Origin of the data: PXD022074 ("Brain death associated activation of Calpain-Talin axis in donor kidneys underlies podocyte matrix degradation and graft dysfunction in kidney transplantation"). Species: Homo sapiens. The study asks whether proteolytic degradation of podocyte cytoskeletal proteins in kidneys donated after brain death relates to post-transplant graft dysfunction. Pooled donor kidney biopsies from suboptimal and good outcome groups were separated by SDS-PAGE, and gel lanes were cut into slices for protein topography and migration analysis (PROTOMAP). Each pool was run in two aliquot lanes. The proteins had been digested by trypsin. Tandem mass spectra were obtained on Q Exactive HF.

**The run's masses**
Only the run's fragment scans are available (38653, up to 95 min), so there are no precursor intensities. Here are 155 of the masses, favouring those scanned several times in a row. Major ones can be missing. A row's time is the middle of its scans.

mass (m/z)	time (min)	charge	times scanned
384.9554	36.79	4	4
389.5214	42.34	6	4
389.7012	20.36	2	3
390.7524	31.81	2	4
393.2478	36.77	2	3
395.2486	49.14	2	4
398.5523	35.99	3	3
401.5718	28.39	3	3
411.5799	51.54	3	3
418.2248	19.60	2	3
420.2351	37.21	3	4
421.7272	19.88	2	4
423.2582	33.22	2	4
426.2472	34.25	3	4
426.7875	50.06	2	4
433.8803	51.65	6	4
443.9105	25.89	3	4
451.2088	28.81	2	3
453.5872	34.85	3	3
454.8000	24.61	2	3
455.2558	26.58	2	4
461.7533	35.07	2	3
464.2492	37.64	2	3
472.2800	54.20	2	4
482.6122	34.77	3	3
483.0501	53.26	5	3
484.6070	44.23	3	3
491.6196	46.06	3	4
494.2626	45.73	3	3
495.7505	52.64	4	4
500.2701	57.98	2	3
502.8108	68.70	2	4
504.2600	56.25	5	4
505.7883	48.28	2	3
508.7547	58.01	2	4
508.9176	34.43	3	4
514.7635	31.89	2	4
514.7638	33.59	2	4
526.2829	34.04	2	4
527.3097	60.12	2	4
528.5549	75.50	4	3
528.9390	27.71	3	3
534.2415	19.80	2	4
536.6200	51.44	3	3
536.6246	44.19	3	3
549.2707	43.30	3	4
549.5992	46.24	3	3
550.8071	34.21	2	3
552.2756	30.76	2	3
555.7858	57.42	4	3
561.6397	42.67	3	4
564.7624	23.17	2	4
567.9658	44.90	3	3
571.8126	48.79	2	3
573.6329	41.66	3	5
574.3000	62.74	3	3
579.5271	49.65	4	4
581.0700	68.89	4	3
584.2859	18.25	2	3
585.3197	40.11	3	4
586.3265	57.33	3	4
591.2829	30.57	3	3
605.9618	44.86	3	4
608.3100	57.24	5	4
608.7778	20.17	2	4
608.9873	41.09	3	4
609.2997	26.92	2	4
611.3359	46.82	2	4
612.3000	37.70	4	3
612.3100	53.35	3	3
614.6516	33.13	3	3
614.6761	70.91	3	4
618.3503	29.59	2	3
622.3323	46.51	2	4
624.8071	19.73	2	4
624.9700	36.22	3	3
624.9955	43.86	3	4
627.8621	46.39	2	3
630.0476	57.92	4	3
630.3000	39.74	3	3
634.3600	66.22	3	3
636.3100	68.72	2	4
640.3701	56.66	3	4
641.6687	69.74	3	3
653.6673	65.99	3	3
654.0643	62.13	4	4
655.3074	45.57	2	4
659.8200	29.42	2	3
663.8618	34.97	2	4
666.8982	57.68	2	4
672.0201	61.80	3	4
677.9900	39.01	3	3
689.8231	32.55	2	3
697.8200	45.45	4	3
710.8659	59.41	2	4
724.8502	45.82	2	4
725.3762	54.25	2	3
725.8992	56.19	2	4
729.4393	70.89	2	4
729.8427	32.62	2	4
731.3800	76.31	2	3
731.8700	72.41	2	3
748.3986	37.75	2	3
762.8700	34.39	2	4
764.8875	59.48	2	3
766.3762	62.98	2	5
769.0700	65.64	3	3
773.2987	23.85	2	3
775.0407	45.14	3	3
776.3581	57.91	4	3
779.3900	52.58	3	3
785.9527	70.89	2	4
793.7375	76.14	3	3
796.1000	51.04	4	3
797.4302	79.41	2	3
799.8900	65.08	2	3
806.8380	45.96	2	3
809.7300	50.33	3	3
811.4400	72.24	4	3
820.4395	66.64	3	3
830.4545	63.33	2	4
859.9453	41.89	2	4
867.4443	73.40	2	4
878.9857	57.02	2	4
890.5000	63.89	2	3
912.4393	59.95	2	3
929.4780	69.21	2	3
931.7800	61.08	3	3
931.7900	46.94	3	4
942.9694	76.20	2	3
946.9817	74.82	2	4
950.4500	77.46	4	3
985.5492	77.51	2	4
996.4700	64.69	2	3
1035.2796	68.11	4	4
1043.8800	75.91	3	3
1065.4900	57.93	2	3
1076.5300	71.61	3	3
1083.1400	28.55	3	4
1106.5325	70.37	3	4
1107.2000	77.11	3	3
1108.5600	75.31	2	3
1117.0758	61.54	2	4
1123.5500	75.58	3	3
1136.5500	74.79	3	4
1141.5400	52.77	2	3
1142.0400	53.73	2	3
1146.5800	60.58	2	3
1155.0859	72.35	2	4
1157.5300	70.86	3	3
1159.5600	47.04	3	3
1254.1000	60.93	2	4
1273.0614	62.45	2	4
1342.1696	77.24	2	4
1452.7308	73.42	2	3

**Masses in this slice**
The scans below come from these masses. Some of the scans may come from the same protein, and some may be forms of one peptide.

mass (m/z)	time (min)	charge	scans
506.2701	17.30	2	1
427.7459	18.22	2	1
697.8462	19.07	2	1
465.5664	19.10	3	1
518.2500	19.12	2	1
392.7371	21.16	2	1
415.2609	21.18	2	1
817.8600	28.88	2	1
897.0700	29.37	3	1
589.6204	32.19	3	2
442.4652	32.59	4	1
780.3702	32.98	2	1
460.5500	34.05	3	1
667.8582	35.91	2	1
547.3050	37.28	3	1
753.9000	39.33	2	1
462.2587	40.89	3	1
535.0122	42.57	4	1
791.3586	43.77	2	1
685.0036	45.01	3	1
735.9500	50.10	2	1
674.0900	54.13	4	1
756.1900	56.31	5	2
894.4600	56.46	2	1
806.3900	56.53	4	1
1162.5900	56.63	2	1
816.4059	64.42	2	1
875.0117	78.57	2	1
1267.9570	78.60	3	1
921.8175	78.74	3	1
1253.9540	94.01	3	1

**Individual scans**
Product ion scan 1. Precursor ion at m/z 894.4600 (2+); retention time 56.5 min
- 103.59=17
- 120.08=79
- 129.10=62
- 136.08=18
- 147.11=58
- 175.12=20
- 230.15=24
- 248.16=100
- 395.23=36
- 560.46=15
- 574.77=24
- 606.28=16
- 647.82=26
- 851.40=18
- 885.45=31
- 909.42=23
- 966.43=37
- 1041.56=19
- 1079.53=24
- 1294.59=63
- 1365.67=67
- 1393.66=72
Match: no reliable match

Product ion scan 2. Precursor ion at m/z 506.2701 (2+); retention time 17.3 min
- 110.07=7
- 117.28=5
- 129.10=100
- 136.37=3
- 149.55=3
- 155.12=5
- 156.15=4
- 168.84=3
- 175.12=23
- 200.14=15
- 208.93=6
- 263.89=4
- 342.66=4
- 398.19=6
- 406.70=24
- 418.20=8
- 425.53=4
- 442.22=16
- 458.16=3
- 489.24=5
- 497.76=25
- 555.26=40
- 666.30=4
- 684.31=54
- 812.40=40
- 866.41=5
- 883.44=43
Match: KAKEHNER
Estimated probability: 99%
Assigned peaks:
y1	175.12
y3	418.20
y4	555.26
y5	684.31
y5^2	342.66
y6	812.40
y6^2	406.70
y7	883.44
y7^2	442.22
b2	200.14
y5-H2O	666.30
y6-NH3^2	398.19
y7-NH3	866.41
prec-NH3^2	497.76
Imm-H	110.07

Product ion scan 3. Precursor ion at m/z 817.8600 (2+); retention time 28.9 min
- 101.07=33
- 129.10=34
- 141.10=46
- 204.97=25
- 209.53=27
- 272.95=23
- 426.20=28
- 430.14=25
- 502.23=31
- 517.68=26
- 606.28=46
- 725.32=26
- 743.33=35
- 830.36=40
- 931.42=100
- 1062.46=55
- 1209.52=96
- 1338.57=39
Match: APQEFMTSHSEAGSR
Estimated probability: 90%
Assigned peaks:
y6	606.28
y7	743.33
y8	830.36
y9	931.42
y10	1062.46
y11	1209.52
y12	1338.57
b4	426.20
y5-NH3	502.23
y7-H2O	725.32
a2	141.10
Imm-Q	101.07

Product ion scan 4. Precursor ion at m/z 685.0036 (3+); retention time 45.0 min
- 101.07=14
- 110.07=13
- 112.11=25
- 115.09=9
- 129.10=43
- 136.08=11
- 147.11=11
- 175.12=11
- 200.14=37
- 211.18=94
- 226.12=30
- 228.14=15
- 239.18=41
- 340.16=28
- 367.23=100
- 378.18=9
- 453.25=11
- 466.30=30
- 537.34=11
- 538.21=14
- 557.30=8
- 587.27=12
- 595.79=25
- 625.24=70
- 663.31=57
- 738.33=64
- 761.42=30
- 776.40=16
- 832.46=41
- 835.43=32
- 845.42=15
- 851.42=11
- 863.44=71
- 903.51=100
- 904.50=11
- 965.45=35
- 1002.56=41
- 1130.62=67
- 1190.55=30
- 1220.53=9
Match: GRYTANLSPQNLISC[Carbamidomethyl]C[Carbamidomethyl]AK
Estimated probability: 99%
Assigned peaks:
y1	147.11
y3	378.18
y4	538.21
y5	625.24
y6	738.33
y7	851.42
y8	965.45
y10	1190.55
y10^2	595.79
b6	663.31
b7	776.40
b8	863.44
y1-H2O	129.10
y2-H2O	200.14
y10-NH3^2	587.27
b8-H2O	845.42
a8	835.43
int. PQN	340.16
int. PQNL	453.25
Imm-Q	101.07
Imm-Y	136.08

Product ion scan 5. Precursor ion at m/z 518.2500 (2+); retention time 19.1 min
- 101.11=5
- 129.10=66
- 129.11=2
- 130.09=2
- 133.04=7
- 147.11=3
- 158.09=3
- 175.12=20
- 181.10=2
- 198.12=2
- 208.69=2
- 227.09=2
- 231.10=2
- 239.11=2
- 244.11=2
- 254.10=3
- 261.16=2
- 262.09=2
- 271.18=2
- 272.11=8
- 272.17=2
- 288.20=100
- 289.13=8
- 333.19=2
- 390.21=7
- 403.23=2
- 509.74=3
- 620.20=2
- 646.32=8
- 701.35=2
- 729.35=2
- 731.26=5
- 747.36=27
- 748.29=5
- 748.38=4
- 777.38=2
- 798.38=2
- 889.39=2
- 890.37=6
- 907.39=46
Match: KC[Carbamidomethyl]TENDIR
Estimated probability: 99%
Assigned peaks:
y1	175.12
y2	288.20
y3	403.23
y5	646.32
y6	747.36
y7	907.39
b2	289.13
b6	748.29
y1-NH3	158.09
y2-NH3	271.18
y6-H2O	729.35
y7-H2O	889.39
y7-NH3	890.37
b2-NH3	272.11
b6-NH3	731.26
a1	101.11
prec-NH3^2	509.74
int. TE	231.10
Imm-R	129.11
Imm-C(cam)	133.04

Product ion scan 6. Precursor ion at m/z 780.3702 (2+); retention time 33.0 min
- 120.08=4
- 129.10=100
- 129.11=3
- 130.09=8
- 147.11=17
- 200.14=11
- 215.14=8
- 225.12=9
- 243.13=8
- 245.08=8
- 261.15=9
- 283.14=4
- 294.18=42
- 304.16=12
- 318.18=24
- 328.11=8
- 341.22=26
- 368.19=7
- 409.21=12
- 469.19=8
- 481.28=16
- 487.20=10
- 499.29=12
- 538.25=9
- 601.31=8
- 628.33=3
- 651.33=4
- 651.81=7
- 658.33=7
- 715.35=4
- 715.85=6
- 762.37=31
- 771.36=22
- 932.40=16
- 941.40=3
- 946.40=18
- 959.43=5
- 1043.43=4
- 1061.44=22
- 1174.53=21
Match: EGAKLEC[Carbamidomethyl]GGGPWGNK
Estimated probability: 99%
Assigned peaks:
y1	147.11
y2	261.15
y3	318.18
y5	601.31
y6	658.33
y7	715.35
y9	932.40
y10	1061.44
y11	1174.53
y12^2	651.81
y14^2	715.85
b5	499.29
b6	628.33
b10	959.43
y1-H2O	129.10
y1-NH3	130.09
y10-H2O	1043.43
b4-H2O	368.19
b5-H2O	481.28
b10-H2O	941.40
prec-H2O^2	771.36

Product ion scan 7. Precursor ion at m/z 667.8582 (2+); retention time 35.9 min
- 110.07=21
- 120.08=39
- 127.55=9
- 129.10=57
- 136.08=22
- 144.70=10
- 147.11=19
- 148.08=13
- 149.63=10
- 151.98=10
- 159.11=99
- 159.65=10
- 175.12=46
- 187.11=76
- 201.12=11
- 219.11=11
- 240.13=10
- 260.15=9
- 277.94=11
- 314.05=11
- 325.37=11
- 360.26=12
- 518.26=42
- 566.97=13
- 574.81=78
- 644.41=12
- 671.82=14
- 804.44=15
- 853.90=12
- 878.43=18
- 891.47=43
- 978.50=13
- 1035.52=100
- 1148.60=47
Match: SVIGSSC[Carbamidomethyl]LIKDR
Estimated probability: 99%
Assigned peaks:
y1	175.12
y5	644.41
y6	804.44
y7	891.47
y8	978.50
y9	1035.52
y9^2	518.26
y10	1148.60
y10^2	574.81
b2	187.11
a2	159.11

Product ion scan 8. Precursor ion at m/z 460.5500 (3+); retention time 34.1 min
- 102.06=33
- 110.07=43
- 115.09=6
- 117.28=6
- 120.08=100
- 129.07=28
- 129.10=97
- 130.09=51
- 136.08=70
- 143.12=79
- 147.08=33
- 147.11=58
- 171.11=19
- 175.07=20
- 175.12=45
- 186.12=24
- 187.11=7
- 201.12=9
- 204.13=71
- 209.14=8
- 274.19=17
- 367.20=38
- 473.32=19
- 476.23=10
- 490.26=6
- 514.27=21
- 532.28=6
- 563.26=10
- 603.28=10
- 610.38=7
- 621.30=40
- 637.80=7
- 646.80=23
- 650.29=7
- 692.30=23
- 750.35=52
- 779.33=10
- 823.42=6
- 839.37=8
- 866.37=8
Match: SSFRGDTNFYGK at M+1
Estimated probability: 90%
Assigned peaks:
y1	147.11
y2	204.13
y3	367.20
y4	514.27
b2	175.07
b6	650.29
y1-H2O	129.10
y1-NH3	130.09
y2-H2O	186.12
y2-NH3	187.11
y11-NH3^2	637.80
a2	147.08
int. FRGD	476.23
Imm-F	120.08
Imm-Y	136.08

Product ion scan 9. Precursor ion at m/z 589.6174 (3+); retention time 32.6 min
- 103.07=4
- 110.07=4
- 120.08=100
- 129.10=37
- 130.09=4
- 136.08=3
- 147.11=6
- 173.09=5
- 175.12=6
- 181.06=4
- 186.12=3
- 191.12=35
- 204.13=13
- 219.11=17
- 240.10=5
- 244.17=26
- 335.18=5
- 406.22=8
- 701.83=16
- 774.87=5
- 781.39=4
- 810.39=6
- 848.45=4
Match: FAEQDAKEEANKAMGK
Estimated probability: 90%
Assigned peaks:
y1	147.11
y2	204.13
y3	335.18
y4	406.22
y8	848.45
y14^2	774.87
y15^2	810.39
b2	219.11
y1-H2O	129.10
y1-NH3	130.09
y2-H2O	186.12
y13-NH3^2	701.83
a2	191.12
Imm-F	120.08

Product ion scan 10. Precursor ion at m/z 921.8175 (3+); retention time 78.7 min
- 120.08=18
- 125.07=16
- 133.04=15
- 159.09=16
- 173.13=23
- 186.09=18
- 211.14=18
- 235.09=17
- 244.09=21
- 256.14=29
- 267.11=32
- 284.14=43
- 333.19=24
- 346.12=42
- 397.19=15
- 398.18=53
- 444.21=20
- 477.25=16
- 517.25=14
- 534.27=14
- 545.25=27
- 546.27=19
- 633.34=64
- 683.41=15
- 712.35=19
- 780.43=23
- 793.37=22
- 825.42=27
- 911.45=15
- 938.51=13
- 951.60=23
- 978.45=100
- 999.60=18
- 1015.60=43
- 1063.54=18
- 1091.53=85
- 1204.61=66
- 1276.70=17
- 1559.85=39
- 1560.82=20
Match: HEPIGVC[Carbamidomethyl]GQIIPWNFPLVM[Oxidation]LIWK
Estimated probability: 90%
Assigned peaks:
y2	333.19
y8	1015.60
y12	1559.85
y12^2	780.43
b2	267.11
b4	477.25
b5	534.27
b6	633.34
b7	793.37
b7^2	397.19
b9	978.45
b10	1091.53
b10^2	546.27
b11	1204.61
y8-CH4SO	951.60
a10	1063.54
int. GQ	186.09
int. PI	211.14
int. PW-CO	256.14
int. PW	284.14
int. C[Carbamidomethyl]GQ	346.12
int. PWN	398.18
int. PWNF	545.25
int. PLVM[Oxidation]LI	683.41
Imm-F	120.08
Imm-C(cam)	133.04
Imm-W	159.09

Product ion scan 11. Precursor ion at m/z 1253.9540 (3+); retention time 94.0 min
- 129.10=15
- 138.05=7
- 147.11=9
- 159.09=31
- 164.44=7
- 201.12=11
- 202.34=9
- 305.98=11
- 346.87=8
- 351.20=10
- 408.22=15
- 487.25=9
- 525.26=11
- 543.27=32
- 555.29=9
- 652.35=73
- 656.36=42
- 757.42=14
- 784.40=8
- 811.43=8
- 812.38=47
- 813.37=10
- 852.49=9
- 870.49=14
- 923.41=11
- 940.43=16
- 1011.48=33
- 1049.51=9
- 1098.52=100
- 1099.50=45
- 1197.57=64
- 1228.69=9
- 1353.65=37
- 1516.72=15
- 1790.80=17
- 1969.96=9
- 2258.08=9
Match: DIDKAITISSALQAGTVWVNC[Carbamidomethyl]YGVVSAQC[Carbamidomethyl]PFGGFK
Estimated probability: 99%
Assigned peaks:
y1	147.11
y3	351.20
y4	408.22
y5	555.29
y6	652.35
y7	812.38
y8	940.43
y9	1011.48
y10	1098.52
y11	1197.57
y13	1353.65
y14	1516.72
y16	1790.80
b5	543.27
b6	656.36
b7	757.42
b8	870.49
b12	1228.69
y1-H2O	129.10
y8-NH3	923.41
y20-H2O	2258.08
b5-H2O	525.26
b8-H2O	852.49
a2	201.12
Imm-W	159.09

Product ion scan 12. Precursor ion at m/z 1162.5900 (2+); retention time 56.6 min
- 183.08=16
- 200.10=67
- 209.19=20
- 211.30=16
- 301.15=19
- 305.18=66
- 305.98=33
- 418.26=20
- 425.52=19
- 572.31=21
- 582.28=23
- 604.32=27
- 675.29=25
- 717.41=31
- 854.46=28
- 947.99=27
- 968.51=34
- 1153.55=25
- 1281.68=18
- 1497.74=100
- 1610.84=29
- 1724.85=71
Match: AQTEGINISEEALNHLGEIGTK
Estimated probability: 99%
Assigned peaks:
y3	305.18
y4	418.26
y6	604.32
y7	717.41
y8	854.46
y9	968.51
y12	1281.68
y14	1497.74
y15	1610.84
y16	1724.85
y18^2	947.99
b2	200.10
b3	301.15
b2-NH3	183.08
b6-H2O	582.28
prec-H2O^2	1153.55

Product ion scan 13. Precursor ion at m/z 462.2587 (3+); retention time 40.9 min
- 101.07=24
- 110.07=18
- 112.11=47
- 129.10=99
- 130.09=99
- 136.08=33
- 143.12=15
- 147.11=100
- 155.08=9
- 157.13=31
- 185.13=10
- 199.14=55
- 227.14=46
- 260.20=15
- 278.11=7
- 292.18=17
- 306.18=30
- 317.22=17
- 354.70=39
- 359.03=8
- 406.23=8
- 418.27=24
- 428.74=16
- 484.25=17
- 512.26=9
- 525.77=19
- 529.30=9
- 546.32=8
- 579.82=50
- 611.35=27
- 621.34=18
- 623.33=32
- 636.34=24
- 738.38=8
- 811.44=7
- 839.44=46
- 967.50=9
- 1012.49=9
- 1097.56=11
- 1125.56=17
Match: RVPEQQTQASLK
Estimated probability: 70%
Next best: another sequence or form, 30%
Assigned peaks:
y1	147.11
y2	260.20
y4	418.27
y5	546.32
b6	738.38
b7	839.44
b8	967.50
b8^2	484.25
b10	1125.56
y1-H2O	129.10
y1-NH3	130.09
y5-NH3	529.30
a7	811.44
a10	1097.56
Imm-Q	101.07

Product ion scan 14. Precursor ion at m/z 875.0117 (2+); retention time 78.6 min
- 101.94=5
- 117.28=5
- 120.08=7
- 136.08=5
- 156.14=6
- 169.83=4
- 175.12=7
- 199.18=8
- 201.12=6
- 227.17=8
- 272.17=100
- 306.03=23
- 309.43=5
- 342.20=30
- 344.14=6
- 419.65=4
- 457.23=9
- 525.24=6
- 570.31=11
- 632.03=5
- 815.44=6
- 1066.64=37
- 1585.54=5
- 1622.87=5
Match: ILDIDIPLSVGILDPR
Estimated probability: 90%
Assigned peaks:
y1	175.12
y2	272.17
y10	1066.64
b2	227.17
b3	342.20
b5	570.31
a2	199.18
int. LS	201.12
int. DID	344.14
int. LDID	457.23

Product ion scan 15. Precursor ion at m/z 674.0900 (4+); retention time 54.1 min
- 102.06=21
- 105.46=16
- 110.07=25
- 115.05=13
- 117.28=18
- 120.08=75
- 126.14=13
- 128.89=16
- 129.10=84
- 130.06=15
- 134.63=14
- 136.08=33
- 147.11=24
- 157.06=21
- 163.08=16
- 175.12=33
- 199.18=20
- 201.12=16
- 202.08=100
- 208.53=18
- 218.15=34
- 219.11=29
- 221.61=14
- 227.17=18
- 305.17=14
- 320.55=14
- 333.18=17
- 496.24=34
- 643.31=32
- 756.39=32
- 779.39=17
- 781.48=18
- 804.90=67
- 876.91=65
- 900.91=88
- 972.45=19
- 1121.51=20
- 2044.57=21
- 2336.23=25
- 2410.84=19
Match: INGKDSIEKEHVEEISELFYDAK
Estimated probability: 90%
Assigned peaks:
y1	147.11
y2	218.15
y3	333.18
y4	496.24
y5	643.31
y6	756.39
y8	972.45
b14^2	804.90
y1-H2O	129.10
y2-NH3	201.12
Imm-E	102.06
Imm-H	110.07
Imm-F	120.08
Imm-Y	136.08

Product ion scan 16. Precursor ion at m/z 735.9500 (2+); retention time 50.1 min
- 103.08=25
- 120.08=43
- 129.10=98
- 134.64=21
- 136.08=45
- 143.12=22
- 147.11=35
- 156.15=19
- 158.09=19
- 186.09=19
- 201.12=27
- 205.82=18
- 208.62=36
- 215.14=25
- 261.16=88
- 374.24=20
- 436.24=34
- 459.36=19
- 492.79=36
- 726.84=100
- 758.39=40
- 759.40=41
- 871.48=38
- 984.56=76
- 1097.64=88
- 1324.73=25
Match: RAVMVSNILLINK
Estimated probability: 90%
Assigned peaks:
y1	147.11
y2	261.16
y3	374.24
b7	758.39
b8	871.48
b8^2	436.24
b9	984.56
b9^2	492.79
b10	1097.64
y1-H2O	129.10

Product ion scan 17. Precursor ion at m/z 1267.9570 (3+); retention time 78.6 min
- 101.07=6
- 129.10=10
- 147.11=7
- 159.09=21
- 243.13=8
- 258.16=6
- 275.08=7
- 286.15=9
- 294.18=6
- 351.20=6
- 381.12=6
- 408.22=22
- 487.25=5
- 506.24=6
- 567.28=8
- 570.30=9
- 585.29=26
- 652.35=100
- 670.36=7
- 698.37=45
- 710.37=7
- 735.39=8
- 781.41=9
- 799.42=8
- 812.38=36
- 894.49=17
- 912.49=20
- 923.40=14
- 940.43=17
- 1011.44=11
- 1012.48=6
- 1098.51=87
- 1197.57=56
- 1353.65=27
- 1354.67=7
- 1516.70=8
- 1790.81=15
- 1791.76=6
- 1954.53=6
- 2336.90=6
Against scan 11, the neutral mass is about 42.01 Da heavier. The peaks in common include that scan's y6, y7, y8, y10, y11, y13, y14 and y16. Shifted by that mass: that scan's b5 to 585.29, b6 to 698.37, b7 to 799.42, b8 to 912.49.
Match: [Acetyl]-DIDKAITISSALQAGTVWVNC[Carbamidomethyl]YGVVSAQC[Carbamidomethyl]PFGGFK
Estimated probability: 75%
Next best: DIDK[Acetyl]AITISSALQAGTVWVNC[Carbamidomethyl]YGVVSAQC[Carbamidomethyl]PFGGFK, 5%; another sequence or form, 20%
Assigned peaks (best match):
y1	147.11
y2	294.18
y3	351.20
y4	408.22
y6	652.35
y7	812.38
y8	940.43
y9^2	506.24
y10	1098.51
y11	1197.57
y13	1353.65
y14	1516.70
y16	1790.81
b5	585.29
b6	698.37
b7	799.42
b8	912.49
b14^2	735.39
y1-H2O	129.10
y8-NH3	923.40
b5-H2O	567.28
b7-H2O	781.41
b8-H2O	894.49
b11-H2O^2	570.30
a2	243.13
int. VW-CO	258.16
int. NC[Carbamidomethyl]	275.08
int. VW	286.15
int. C[Carbamidomethyl]YG	381.12
Imm-Q	101.07
Imm-W	159.09

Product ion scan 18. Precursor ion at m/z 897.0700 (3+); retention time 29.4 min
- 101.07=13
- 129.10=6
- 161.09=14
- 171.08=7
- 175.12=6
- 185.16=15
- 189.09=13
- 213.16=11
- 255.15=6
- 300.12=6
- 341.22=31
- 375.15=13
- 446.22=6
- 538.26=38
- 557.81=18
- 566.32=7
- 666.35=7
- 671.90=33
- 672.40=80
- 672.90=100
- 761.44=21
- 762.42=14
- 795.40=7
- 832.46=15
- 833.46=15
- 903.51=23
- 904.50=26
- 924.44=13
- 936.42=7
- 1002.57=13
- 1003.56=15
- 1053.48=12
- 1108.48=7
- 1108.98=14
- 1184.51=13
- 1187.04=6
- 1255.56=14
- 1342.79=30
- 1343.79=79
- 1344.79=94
Match: TSEGVTNEKGTDSQAMEEEKPEGHV
Estimated probability: 99%
Assigned peaks:
y2	255.15
y5	538.26
y6	666.35
y7	795.40
y8	924.44
y9	1053.48
y10	1184.51
y11	1255.56
y17^2	936.42
y20^2	1108.48
b2	189.09
b4	375.15
b2-H2O	171.08
b3-H2O	300.12
a2	161.09
Imm-Q	101.07
y20^2 iso1	1108.98

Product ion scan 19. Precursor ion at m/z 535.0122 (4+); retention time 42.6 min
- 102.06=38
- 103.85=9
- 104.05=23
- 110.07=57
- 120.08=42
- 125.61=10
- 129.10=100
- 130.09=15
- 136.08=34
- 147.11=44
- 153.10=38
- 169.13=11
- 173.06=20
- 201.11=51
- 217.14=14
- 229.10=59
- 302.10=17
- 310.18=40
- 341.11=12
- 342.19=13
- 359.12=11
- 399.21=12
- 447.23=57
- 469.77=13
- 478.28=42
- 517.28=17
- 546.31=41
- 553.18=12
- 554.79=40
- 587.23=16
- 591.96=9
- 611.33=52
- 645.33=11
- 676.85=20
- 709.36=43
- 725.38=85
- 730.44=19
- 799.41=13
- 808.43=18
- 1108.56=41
Match: VGN[Deamidated]GEETPMIGDKVYVHYK
Estimated probability: 90%
Assigned peaks:
y1	147.11
y2	310.18
y3	447.23
y4	546.31
y5	709.36
y6	808.43
y9	1108.56
y9^2	554.79
y10^2	611.33
y11^2	676.85
y12^2	725.38
b6	587.23
y1-NH3	130.09
y8-H2O^2	517.28
a2	129.10
int. GN[Deamidated]	173.06
int. PM-CO	201.11
int. PM	229.10
int. N[Deamidated]GE	302.10
int. GN[Deamidated]GE	359.12
Imm-E	102.06
Imm-M	104.05
Imm-H	110.07
Imm-Y	136.08

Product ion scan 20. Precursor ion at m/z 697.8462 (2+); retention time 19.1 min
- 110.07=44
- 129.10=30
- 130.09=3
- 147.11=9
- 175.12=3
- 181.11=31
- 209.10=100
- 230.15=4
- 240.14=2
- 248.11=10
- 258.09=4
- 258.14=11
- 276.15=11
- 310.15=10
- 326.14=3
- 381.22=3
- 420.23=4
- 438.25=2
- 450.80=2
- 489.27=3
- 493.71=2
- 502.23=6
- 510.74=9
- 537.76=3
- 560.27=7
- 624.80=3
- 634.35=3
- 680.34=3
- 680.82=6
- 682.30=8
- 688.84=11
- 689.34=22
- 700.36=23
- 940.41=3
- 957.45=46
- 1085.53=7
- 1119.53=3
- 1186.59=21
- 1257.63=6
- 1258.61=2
Match: HATKPC[Carbamidomethyl]PNNVEK
Estimated probability: 99%
Assigned peaks:
y1	147.11
y2	276.15
y4	489.27
y6	700.36
y8	957.45
y10	1186.59
y11	1257.63
b2	209.10
b3	310.15
b4	438.25
b9^2	510.74
b10	1119.53
b10^2	560.27
b11^2	624.80
y1-H2O	129.10
y1-NH3	130.09
y2-H2O	258.14
y8-NH3	940.41
b4-H2O	420.23
b9-NH3^2	502.23
a2	181.11
prec-H2O^2	688.84
int. TK	230.15
int. PC[Carbamidomethyl]	258.09
int. PNN	326.14
int. PC[Carbamidomethyl]PNNV	682.30
Imm-H	110.07

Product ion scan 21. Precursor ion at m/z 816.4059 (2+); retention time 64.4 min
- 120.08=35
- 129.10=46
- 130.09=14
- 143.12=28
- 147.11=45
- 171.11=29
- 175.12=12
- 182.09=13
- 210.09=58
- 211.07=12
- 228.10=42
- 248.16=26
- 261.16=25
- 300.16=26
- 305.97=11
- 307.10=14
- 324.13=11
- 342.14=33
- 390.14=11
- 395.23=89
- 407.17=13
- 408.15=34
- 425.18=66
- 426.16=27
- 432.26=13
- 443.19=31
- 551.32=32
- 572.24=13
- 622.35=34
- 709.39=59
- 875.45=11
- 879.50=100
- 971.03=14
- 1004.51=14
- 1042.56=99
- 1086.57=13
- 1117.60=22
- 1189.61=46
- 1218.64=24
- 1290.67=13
Match: [Acetyl]-ANNTFYGLSAGVFTK
Estimated probability: 60%
Next best: another sequence or form, 40%
Assigned peaks:
y1	147.11
y2	248.16
y3	395.23
y5	551.32
y6	622.35
y7	709.39
y9	879.50
y10	1042.56
y11	1189.61
y12	1290.67
b2	228.10
b3	342.14
b4	443.19
y1-H2O	129.10
y1-NH3	130.09
b2-H2O	210.09
b2-NH3	211.07
b3-H2O	324.13
b4-H2O	425.18
b4-NH3	426.16
b5-H2O	572.24
int. GL-CO	143.12
int. GL	171.11
Imm-F	120.08

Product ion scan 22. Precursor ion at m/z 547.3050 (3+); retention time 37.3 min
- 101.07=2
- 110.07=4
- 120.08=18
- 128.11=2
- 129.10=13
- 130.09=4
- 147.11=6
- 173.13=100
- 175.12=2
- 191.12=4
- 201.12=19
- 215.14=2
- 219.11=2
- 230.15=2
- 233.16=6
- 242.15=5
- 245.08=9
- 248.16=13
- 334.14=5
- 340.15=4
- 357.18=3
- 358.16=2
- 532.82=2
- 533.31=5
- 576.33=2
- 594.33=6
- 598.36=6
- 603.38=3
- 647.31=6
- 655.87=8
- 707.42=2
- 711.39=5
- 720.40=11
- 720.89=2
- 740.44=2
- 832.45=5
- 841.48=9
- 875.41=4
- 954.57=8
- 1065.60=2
Match: SLEDLQLTHNKITK
Estimated probability: 99%
Assigned peaks:
y1	147.11
y2	248.16
y5	603.38
y6	740.44
y7	841.48
y8	954.57
y10^2	598.36
y11^2	655.87
y12^2	720.40
b2	201.12
y1-H2O	129.10
y1-NH3	130.09
y2-H2O	230.15
y9-NH3	1065.60
y9-H2O^2	532.82
y9-NH3^2	533.31
y12-H2O^2	711.39
a2	173.13
int. LT	215.14
int. LQ	242.15
int. ED	245.08
int. LED-H2O	340.15
int. DLQ	357.18
int. LED	358.16
Imm-Q	101.07
Imm-H	110.07

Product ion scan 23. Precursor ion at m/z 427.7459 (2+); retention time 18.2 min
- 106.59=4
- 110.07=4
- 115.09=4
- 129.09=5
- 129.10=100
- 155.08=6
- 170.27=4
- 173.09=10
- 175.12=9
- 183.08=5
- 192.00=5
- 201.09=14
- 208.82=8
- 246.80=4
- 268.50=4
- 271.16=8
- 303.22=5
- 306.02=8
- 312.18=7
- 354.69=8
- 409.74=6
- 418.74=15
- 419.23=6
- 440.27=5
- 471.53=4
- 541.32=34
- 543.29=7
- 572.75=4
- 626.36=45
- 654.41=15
Match: EALTHRK
Estimated probability: 85%
Next best: another sequence or form, 15%
Assigned peaks:
y2	303.22
y3	440.27
y4	541.32
y4^2	271.16
y5	654.41
b2	201.09
b6^2	354.69
y1-H2O	129.10
b2-H2O	183.08
a2	173.09
prec-H2O^2	418.74
prec-NH3^2	419.23
Imm-H	110.07

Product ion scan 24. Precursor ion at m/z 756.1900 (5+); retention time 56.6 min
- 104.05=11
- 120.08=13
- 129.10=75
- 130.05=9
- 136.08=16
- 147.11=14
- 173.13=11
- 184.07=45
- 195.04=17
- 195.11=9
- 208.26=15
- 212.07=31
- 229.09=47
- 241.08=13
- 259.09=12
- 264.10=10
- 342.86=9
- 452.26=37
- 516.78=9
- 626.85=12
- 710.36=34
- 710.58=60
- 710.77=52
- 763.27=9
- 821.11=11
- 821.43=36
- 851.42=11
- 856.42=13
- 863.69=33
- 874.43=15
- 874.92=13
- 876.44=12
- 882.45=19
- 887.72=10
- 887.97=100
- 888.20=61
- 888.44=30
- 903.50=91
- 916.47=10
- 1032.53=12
Match: NNPPTLEGNYSKPLKEFVEAC[Carbamidomethyl]LNKEPSFRPTAK at M+1
Estimated probability: 50%
Next best: NNPPTLEGN[Deamidated]YSKPLKEFVEAC[Carbamidomethyl]LNKEPSFRPTAK, 5%; another sequence or form, 45%
Assigned peaks (best match):
y1	147.11
y8	903.50
y8^2	452.26
y9	1032.53
y9^2	516.78
y15^2	874.43
y21^3	821.11
y31^5	710.36
b2	229.09
y1-H2O	129.10
b2-NH3	212.07
Imm-F	120.08
Imm-Y	136.08

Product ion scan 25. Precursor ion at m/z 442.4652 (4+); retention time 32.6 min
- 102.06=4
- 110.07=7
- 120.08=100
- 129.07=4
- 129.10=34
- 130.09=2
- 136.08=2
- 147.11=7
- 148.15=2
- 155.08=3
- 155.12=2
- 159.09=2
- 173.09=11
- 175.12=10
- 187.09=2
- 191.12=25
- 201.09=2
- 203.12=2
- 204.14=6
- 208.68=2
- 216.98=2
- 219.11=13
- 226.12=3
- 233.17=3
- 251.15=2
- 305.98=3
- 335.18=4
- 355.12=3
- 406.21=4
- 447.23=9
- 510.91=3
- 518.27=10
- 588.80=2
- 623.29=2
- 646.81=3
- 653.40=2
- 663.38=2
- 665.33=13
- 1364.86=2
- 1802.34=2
Same neutral mass as scan 9, in a different charge state and at about the same time. The peaks in common include scan 9's b2, y1, y2, y3 and y4.
Match: FAEQDAKEEANKAMGK
Estimated probability: 90%
Assigned peaks:
y1	147.11
y2	204.14
y3	335.18
y4	406.21
y11^2	588.80
b2	219.11
y1-H2O	129.10
y1-NH3	130.09
a2	191.12
int. AE-CO	173.09
int. AE	201.09
Imm-E	102.06
Imm-F	120.08

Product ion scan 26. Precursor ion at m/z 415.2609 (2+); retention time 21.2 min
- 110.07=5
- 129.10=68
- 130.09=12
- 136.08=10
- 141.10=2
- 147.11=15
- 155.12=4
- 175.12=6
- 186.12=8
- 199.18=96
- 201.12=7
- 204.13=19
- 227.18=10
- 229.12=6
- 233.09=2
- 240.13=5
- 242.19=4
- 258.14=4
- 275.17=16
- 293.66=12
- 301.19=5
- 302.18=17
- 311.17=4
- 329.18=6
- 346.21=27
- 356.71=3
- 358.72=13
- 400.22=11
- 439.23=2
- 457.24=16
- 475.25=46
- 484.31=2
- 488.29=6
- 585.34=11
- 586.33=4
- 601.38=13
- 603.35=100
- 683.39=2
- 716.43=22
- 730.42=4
Match: LIKEAAGK
Estimated probability: 99%
Assigned peaks:
y1	147.11
y2	204.13
y3	275.17
y4	346.21
y5	475.25
y6	603.35
y6^2	302.18
y7	716.43
y7^2	358.72
b2	227.18
b4	484.31
y1-H2O	129.10
y1-NH3	130.09
y2-H2O	186.12
y3-NH3	258.14
y4-NH3	329.18
y5-H2O	457.24
y6-H2O	585.34
y6-NH3^2	293.66
a2	199.18
int. IK	242.19
int. KEAA	400.22

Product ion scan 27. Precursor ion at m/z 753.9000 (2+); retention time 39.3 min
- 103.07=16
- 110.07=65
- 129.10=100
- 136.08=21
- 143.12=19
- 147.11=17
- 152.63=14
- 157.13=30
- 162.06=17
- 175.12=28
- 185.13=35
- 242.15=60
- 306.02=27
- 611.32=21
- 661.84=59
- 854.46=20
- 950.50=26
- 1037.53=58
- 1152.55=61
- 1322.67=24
Match: ALGLDSANEKGLYR
Estimated probability: 90%
Assigned peaks:
y1	175.12
y8	950.50
y9	1037.53
y10	1152.55
y12	1322.67
y12^2	661.84
b2	185.13
b3	242.15
a2	157.13
Imm-Y	136.08

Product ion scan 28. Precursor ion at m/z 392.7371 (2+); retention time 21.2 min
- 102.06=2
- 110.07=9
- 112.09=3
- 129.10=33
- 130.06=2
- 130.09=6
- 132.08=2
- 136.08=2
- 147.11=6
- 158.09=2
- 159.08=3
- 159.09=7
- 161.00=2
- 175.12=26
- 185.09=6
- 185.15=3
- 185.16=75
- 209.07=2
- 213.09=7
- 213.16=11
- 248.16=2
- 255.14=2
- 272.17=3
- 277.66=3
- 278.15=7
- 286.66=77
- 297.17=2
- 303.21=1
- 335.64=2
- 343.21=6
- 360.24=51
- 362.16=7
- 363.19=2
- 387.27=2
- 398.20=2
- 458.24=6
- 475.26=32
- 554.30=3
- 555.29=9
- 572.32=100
Match: VLPDGKR
Estimated probability: 99%
Assigned peaks:
y1	175.12
y2	303.21
y3	360.24
y4	475.26
y5	572.32
y5^2	286.66
y6^2	343.21
b2	213.16
y1-NH3	158.09
y4-NH3	458.24
y5-H2O	554.30
y5-NH3	555.29
y5-H2O^2	277.66
y5-NH3^2	278.15
b6-NH3^2	297.17
a2	185.16
int. PD-CO	185.09
int. PD	213.09
int. PDGK	398.20
Imm-R-NH3	112.09

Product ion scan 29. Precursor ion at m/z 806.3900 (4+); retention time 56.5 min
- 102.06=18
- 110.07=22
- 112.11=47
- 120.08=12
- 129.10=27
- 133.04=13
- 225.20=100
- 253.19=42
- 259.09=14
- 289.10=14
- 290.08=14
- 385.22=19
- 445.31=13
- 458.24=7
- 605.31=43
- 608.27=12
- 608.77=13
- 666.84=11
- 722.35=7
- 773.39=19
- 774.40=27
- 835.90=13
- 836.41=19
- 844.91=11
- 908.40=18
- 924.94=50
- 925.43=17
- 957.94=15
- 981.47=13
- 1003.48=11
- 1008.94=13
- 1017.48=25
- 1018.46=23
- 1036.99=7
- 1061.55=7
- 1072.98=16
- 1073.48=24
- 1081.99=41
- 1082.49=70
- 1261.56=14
Match: FPVFNPATEEELC[Carbamidomethyl]QVEEGDKEDVDKAVK
Estimated probability: 90%
Assigned peaks:
y4	445.31
y12^2	666.84
y15^2	844.91
y16^2	924.94
y17^2	981.47
b5	605.31
b7	773.39
b9	1003.48
b11	1261.56
y1-H2O	129.10
y13-H2O^2	722.35
y15-H2O^2	835.90
y15-NH3^2	836.41
y18-H2O^2	1036.99
int. PVFN	458.24
Imm-E	102.06
Imm-F	120.08
Imm-C(cam)	133.04

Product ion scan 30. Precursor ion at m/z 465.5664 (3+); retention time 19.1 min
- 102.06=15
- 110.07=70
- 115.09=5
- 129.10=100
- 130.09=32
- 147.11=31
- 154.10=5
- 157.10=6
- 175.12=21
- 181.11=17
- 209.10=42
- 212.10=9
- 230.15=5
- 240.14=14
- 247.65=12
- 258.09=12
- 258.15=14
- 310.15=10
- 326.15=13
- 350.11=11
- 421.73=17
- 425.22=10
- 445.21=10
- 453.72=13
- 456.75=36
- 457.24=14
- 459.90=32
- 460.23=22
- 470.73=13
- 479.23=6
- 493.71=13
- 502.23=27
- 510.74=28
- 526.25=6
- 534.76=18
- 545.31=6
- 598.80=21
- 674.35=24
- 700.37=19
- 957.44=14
Same neutral mass as scan 20, in a different charge state and at about the same time. Shared peaks include that scan's b2, b3, b9^2, y1, y6 and y8.
Match: HATKPC[Carbamidomethyl]PNNVEK
Estimated probability: 99%
Assigned peaks:
y1	147.11
y6	700.37
y8	957.44
y8^2	479.23
b2	209.10
b3	310.15
b8^2	453.72
b9^2	510.74
y1-H2O	129.10
y1-NH3	130.09
y2-H2O	258.15
y9-NH3^2	534.76
b8-NH3^2	445.21
b9-NH3^2	502.23
a2	181.11
int. PN	212.10
int. TK	230.15
int. PC[Carbamidomethyl]	258.09
int. PNN	326.15
int. PNNV	425.22
Imm-E	102.06
Imm-H	110.07

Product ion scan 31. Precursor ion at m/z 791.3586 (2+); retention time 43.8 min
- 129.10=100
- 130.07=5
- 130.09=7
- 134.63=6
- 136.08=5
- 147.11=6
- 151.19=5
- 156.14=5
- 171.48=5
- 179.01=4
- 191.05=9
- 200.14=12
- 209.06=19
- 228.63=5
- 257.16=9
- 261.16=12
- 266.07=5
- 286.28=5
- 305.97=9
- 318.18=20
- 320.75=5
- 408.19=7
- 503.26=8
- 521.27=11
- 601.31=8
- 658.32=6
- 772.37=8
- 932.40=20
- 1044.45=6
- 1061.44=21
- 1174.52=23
Relative to scan 6, this peptide measures about 21.98 Da heavier. The peaks in common include scan 6's y1, y2, y3, y5, y6, y9, y10 and y11. Shifted by that mass: that scan's b5 to 521.27.
Match: EGAKLEC[Carbamidomethyl]GGGPWGNK with a sodium ion in place of a proton (+21.982 Da) (unlocalised)
Estimated probability: 90%
Assigned peaks:
y1	147.11
y2	261.16
y3	318.18
y5	601.31
y6	658.32
y8	772.37
y9	932.40
y10	1061.44
y11	1174.52
b2	209.06
b4	408.19
b5	521.27
y1-H2O	129.10
y1-NH3	130.09
b2-H2O	191.05
b5-H2O	503.26
int. AK	200.14
int. GAK	257.16

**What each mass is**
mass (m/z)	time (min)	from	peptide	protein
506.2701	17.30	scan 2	KAKEHNER	FKBP5
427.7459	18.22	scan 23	EALTHRK	-
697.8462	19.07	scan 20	HATKPC[Carbamidomethyl]PNNVEK	TINAG
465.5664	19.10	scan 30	HATKPC[Carbamidomethyl]PNNVEK	TINAG
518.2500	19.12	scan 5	KC[Carbamidomethyl]TENDIR	CELF1
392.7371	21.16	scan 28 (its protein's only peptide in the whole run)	VLPDGKR	AAMP (rests on one peptide)
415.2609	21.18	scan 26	LIKEAAGK	ALDH1A1
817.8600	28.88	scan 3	APQEFMTSHSEAGSR	ADPGK
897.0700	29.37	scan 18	TSEGVTNEKGTDSQAMEEEKPEGHV	FKBP5
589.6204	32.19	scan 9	FAEQDAKEEANKAMGK	FKBP5
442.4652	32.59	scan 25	FAEQDAKEEANKAMGK	FKBP5
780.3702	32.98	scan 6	EGAKLEC[Carbamidomethyl]GGGPWGNK	ALDH1A1
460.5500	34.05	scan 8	SSFRGDTNFYGK at M+1	ALDH6A1
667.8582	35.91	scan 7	SVIGSSC[Carbamidomethyl]LIKDR	EIF2B3
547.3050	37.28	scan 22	SLEDLQLTHNKITK	LUM
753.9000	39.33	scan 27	ALGLDSANEKGLYR	FKBP5
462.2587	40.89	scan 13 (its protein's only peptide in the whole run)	RVPEQQTQASLK (uncertain)	NINL, if the peptide is right (rests on one peptide)
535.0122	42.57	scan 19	VGN[Deamidated]GEETPMIGDKVYVHYK	FKBP5
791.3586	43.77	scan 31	EGAKLEC[Carbamidomethyl]GGGPWGNK with a sodium ion in place of a proton (+21.982 Da); the site is not settled	ALDH1A1
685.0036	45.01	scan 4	GRYTANLSPQNLISC[Carbamidomethyl]C[Carbamidomethyl]AK	TINAG
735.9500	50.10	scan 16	RAVMVSNILLINK	GDA
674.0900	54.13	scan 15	INGKDSIEKEHVEEISELFYDAK	RUVBL1
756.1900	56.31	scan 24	NNPPTLEGNYSKPLKEFVEAC[Carbamidomethyl]LNKEPSFRPTAK at M+1 (only a guess)	STK24, if the peptide is right
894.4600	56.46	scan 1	unassigned	-
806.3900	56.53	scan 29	FPVFNPATEEELC[Carbamidomethyl]QVEEGDKEDVDKAVK	ALDH1A1
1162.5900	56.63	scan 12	AQTEGINISEEALNHLGEIGTK	RUVBL1
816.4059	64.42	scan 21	[Acetyl]-ANNTFYGLSAGVFTK (uncertain)	ALDH1A1, if the peptide is right
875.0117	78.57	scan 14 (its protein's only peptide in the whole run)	ILDIDIPLSVGILDPR	TFCP2L1 (rests on one peptide)
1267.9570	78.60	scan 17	[Acetyl]-DIDKAITISSALQAGTVWVNC[Carbamidomethyl]YGVVSAQC[Carbamidomethyl]PFGGFK (site uncertain)	ALDH1A1
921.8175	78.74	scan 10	HEPIGVC[Carbamidomethyl]GQIIPWNFPLVM[Oxidation]LIWK	ALDH1A1
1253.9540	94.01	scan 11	DIDKAITISSALQAGTVWVNC[Carbamidomethyl]YGVVSAQC[Carbamidomethyl]PFGGFK	ALDH1A1

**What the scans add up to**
- Scans 2, 9, 18, 19, 25 and 27: 5 peptides of Peptidyl-prolyl cis-trans isomerase FKBP5 (FKBP5, Q13451). These scans cover residues 40-58, 343-356, 397-404, 416-431 and 433-457 of its 457 residues.
- Scans 4, 20 and 30: 2 peptides of Tubulointerstitial nephritis antigen (TINAG, Q9UJW2). These scans cover residues 262-279 and 333-344 of its 476 residues.
- Scans 6, 10, 11, 17, 26, 29 and 31: 5 peptides of Aldehyde dehydrogenase 1A1 (ALDH1A1, P00352). These scans cover residues 38-65, 157-179, 253-260, 364-378 and 436-470 of its 501 residues. Scan 21 may belong here too.
- Scans 12 and 15: 2 peptides of RuvB-like 1 (RUVBL1, Q9Y265). These scans cover residues 379-400 and 419-441 of its 456 residues.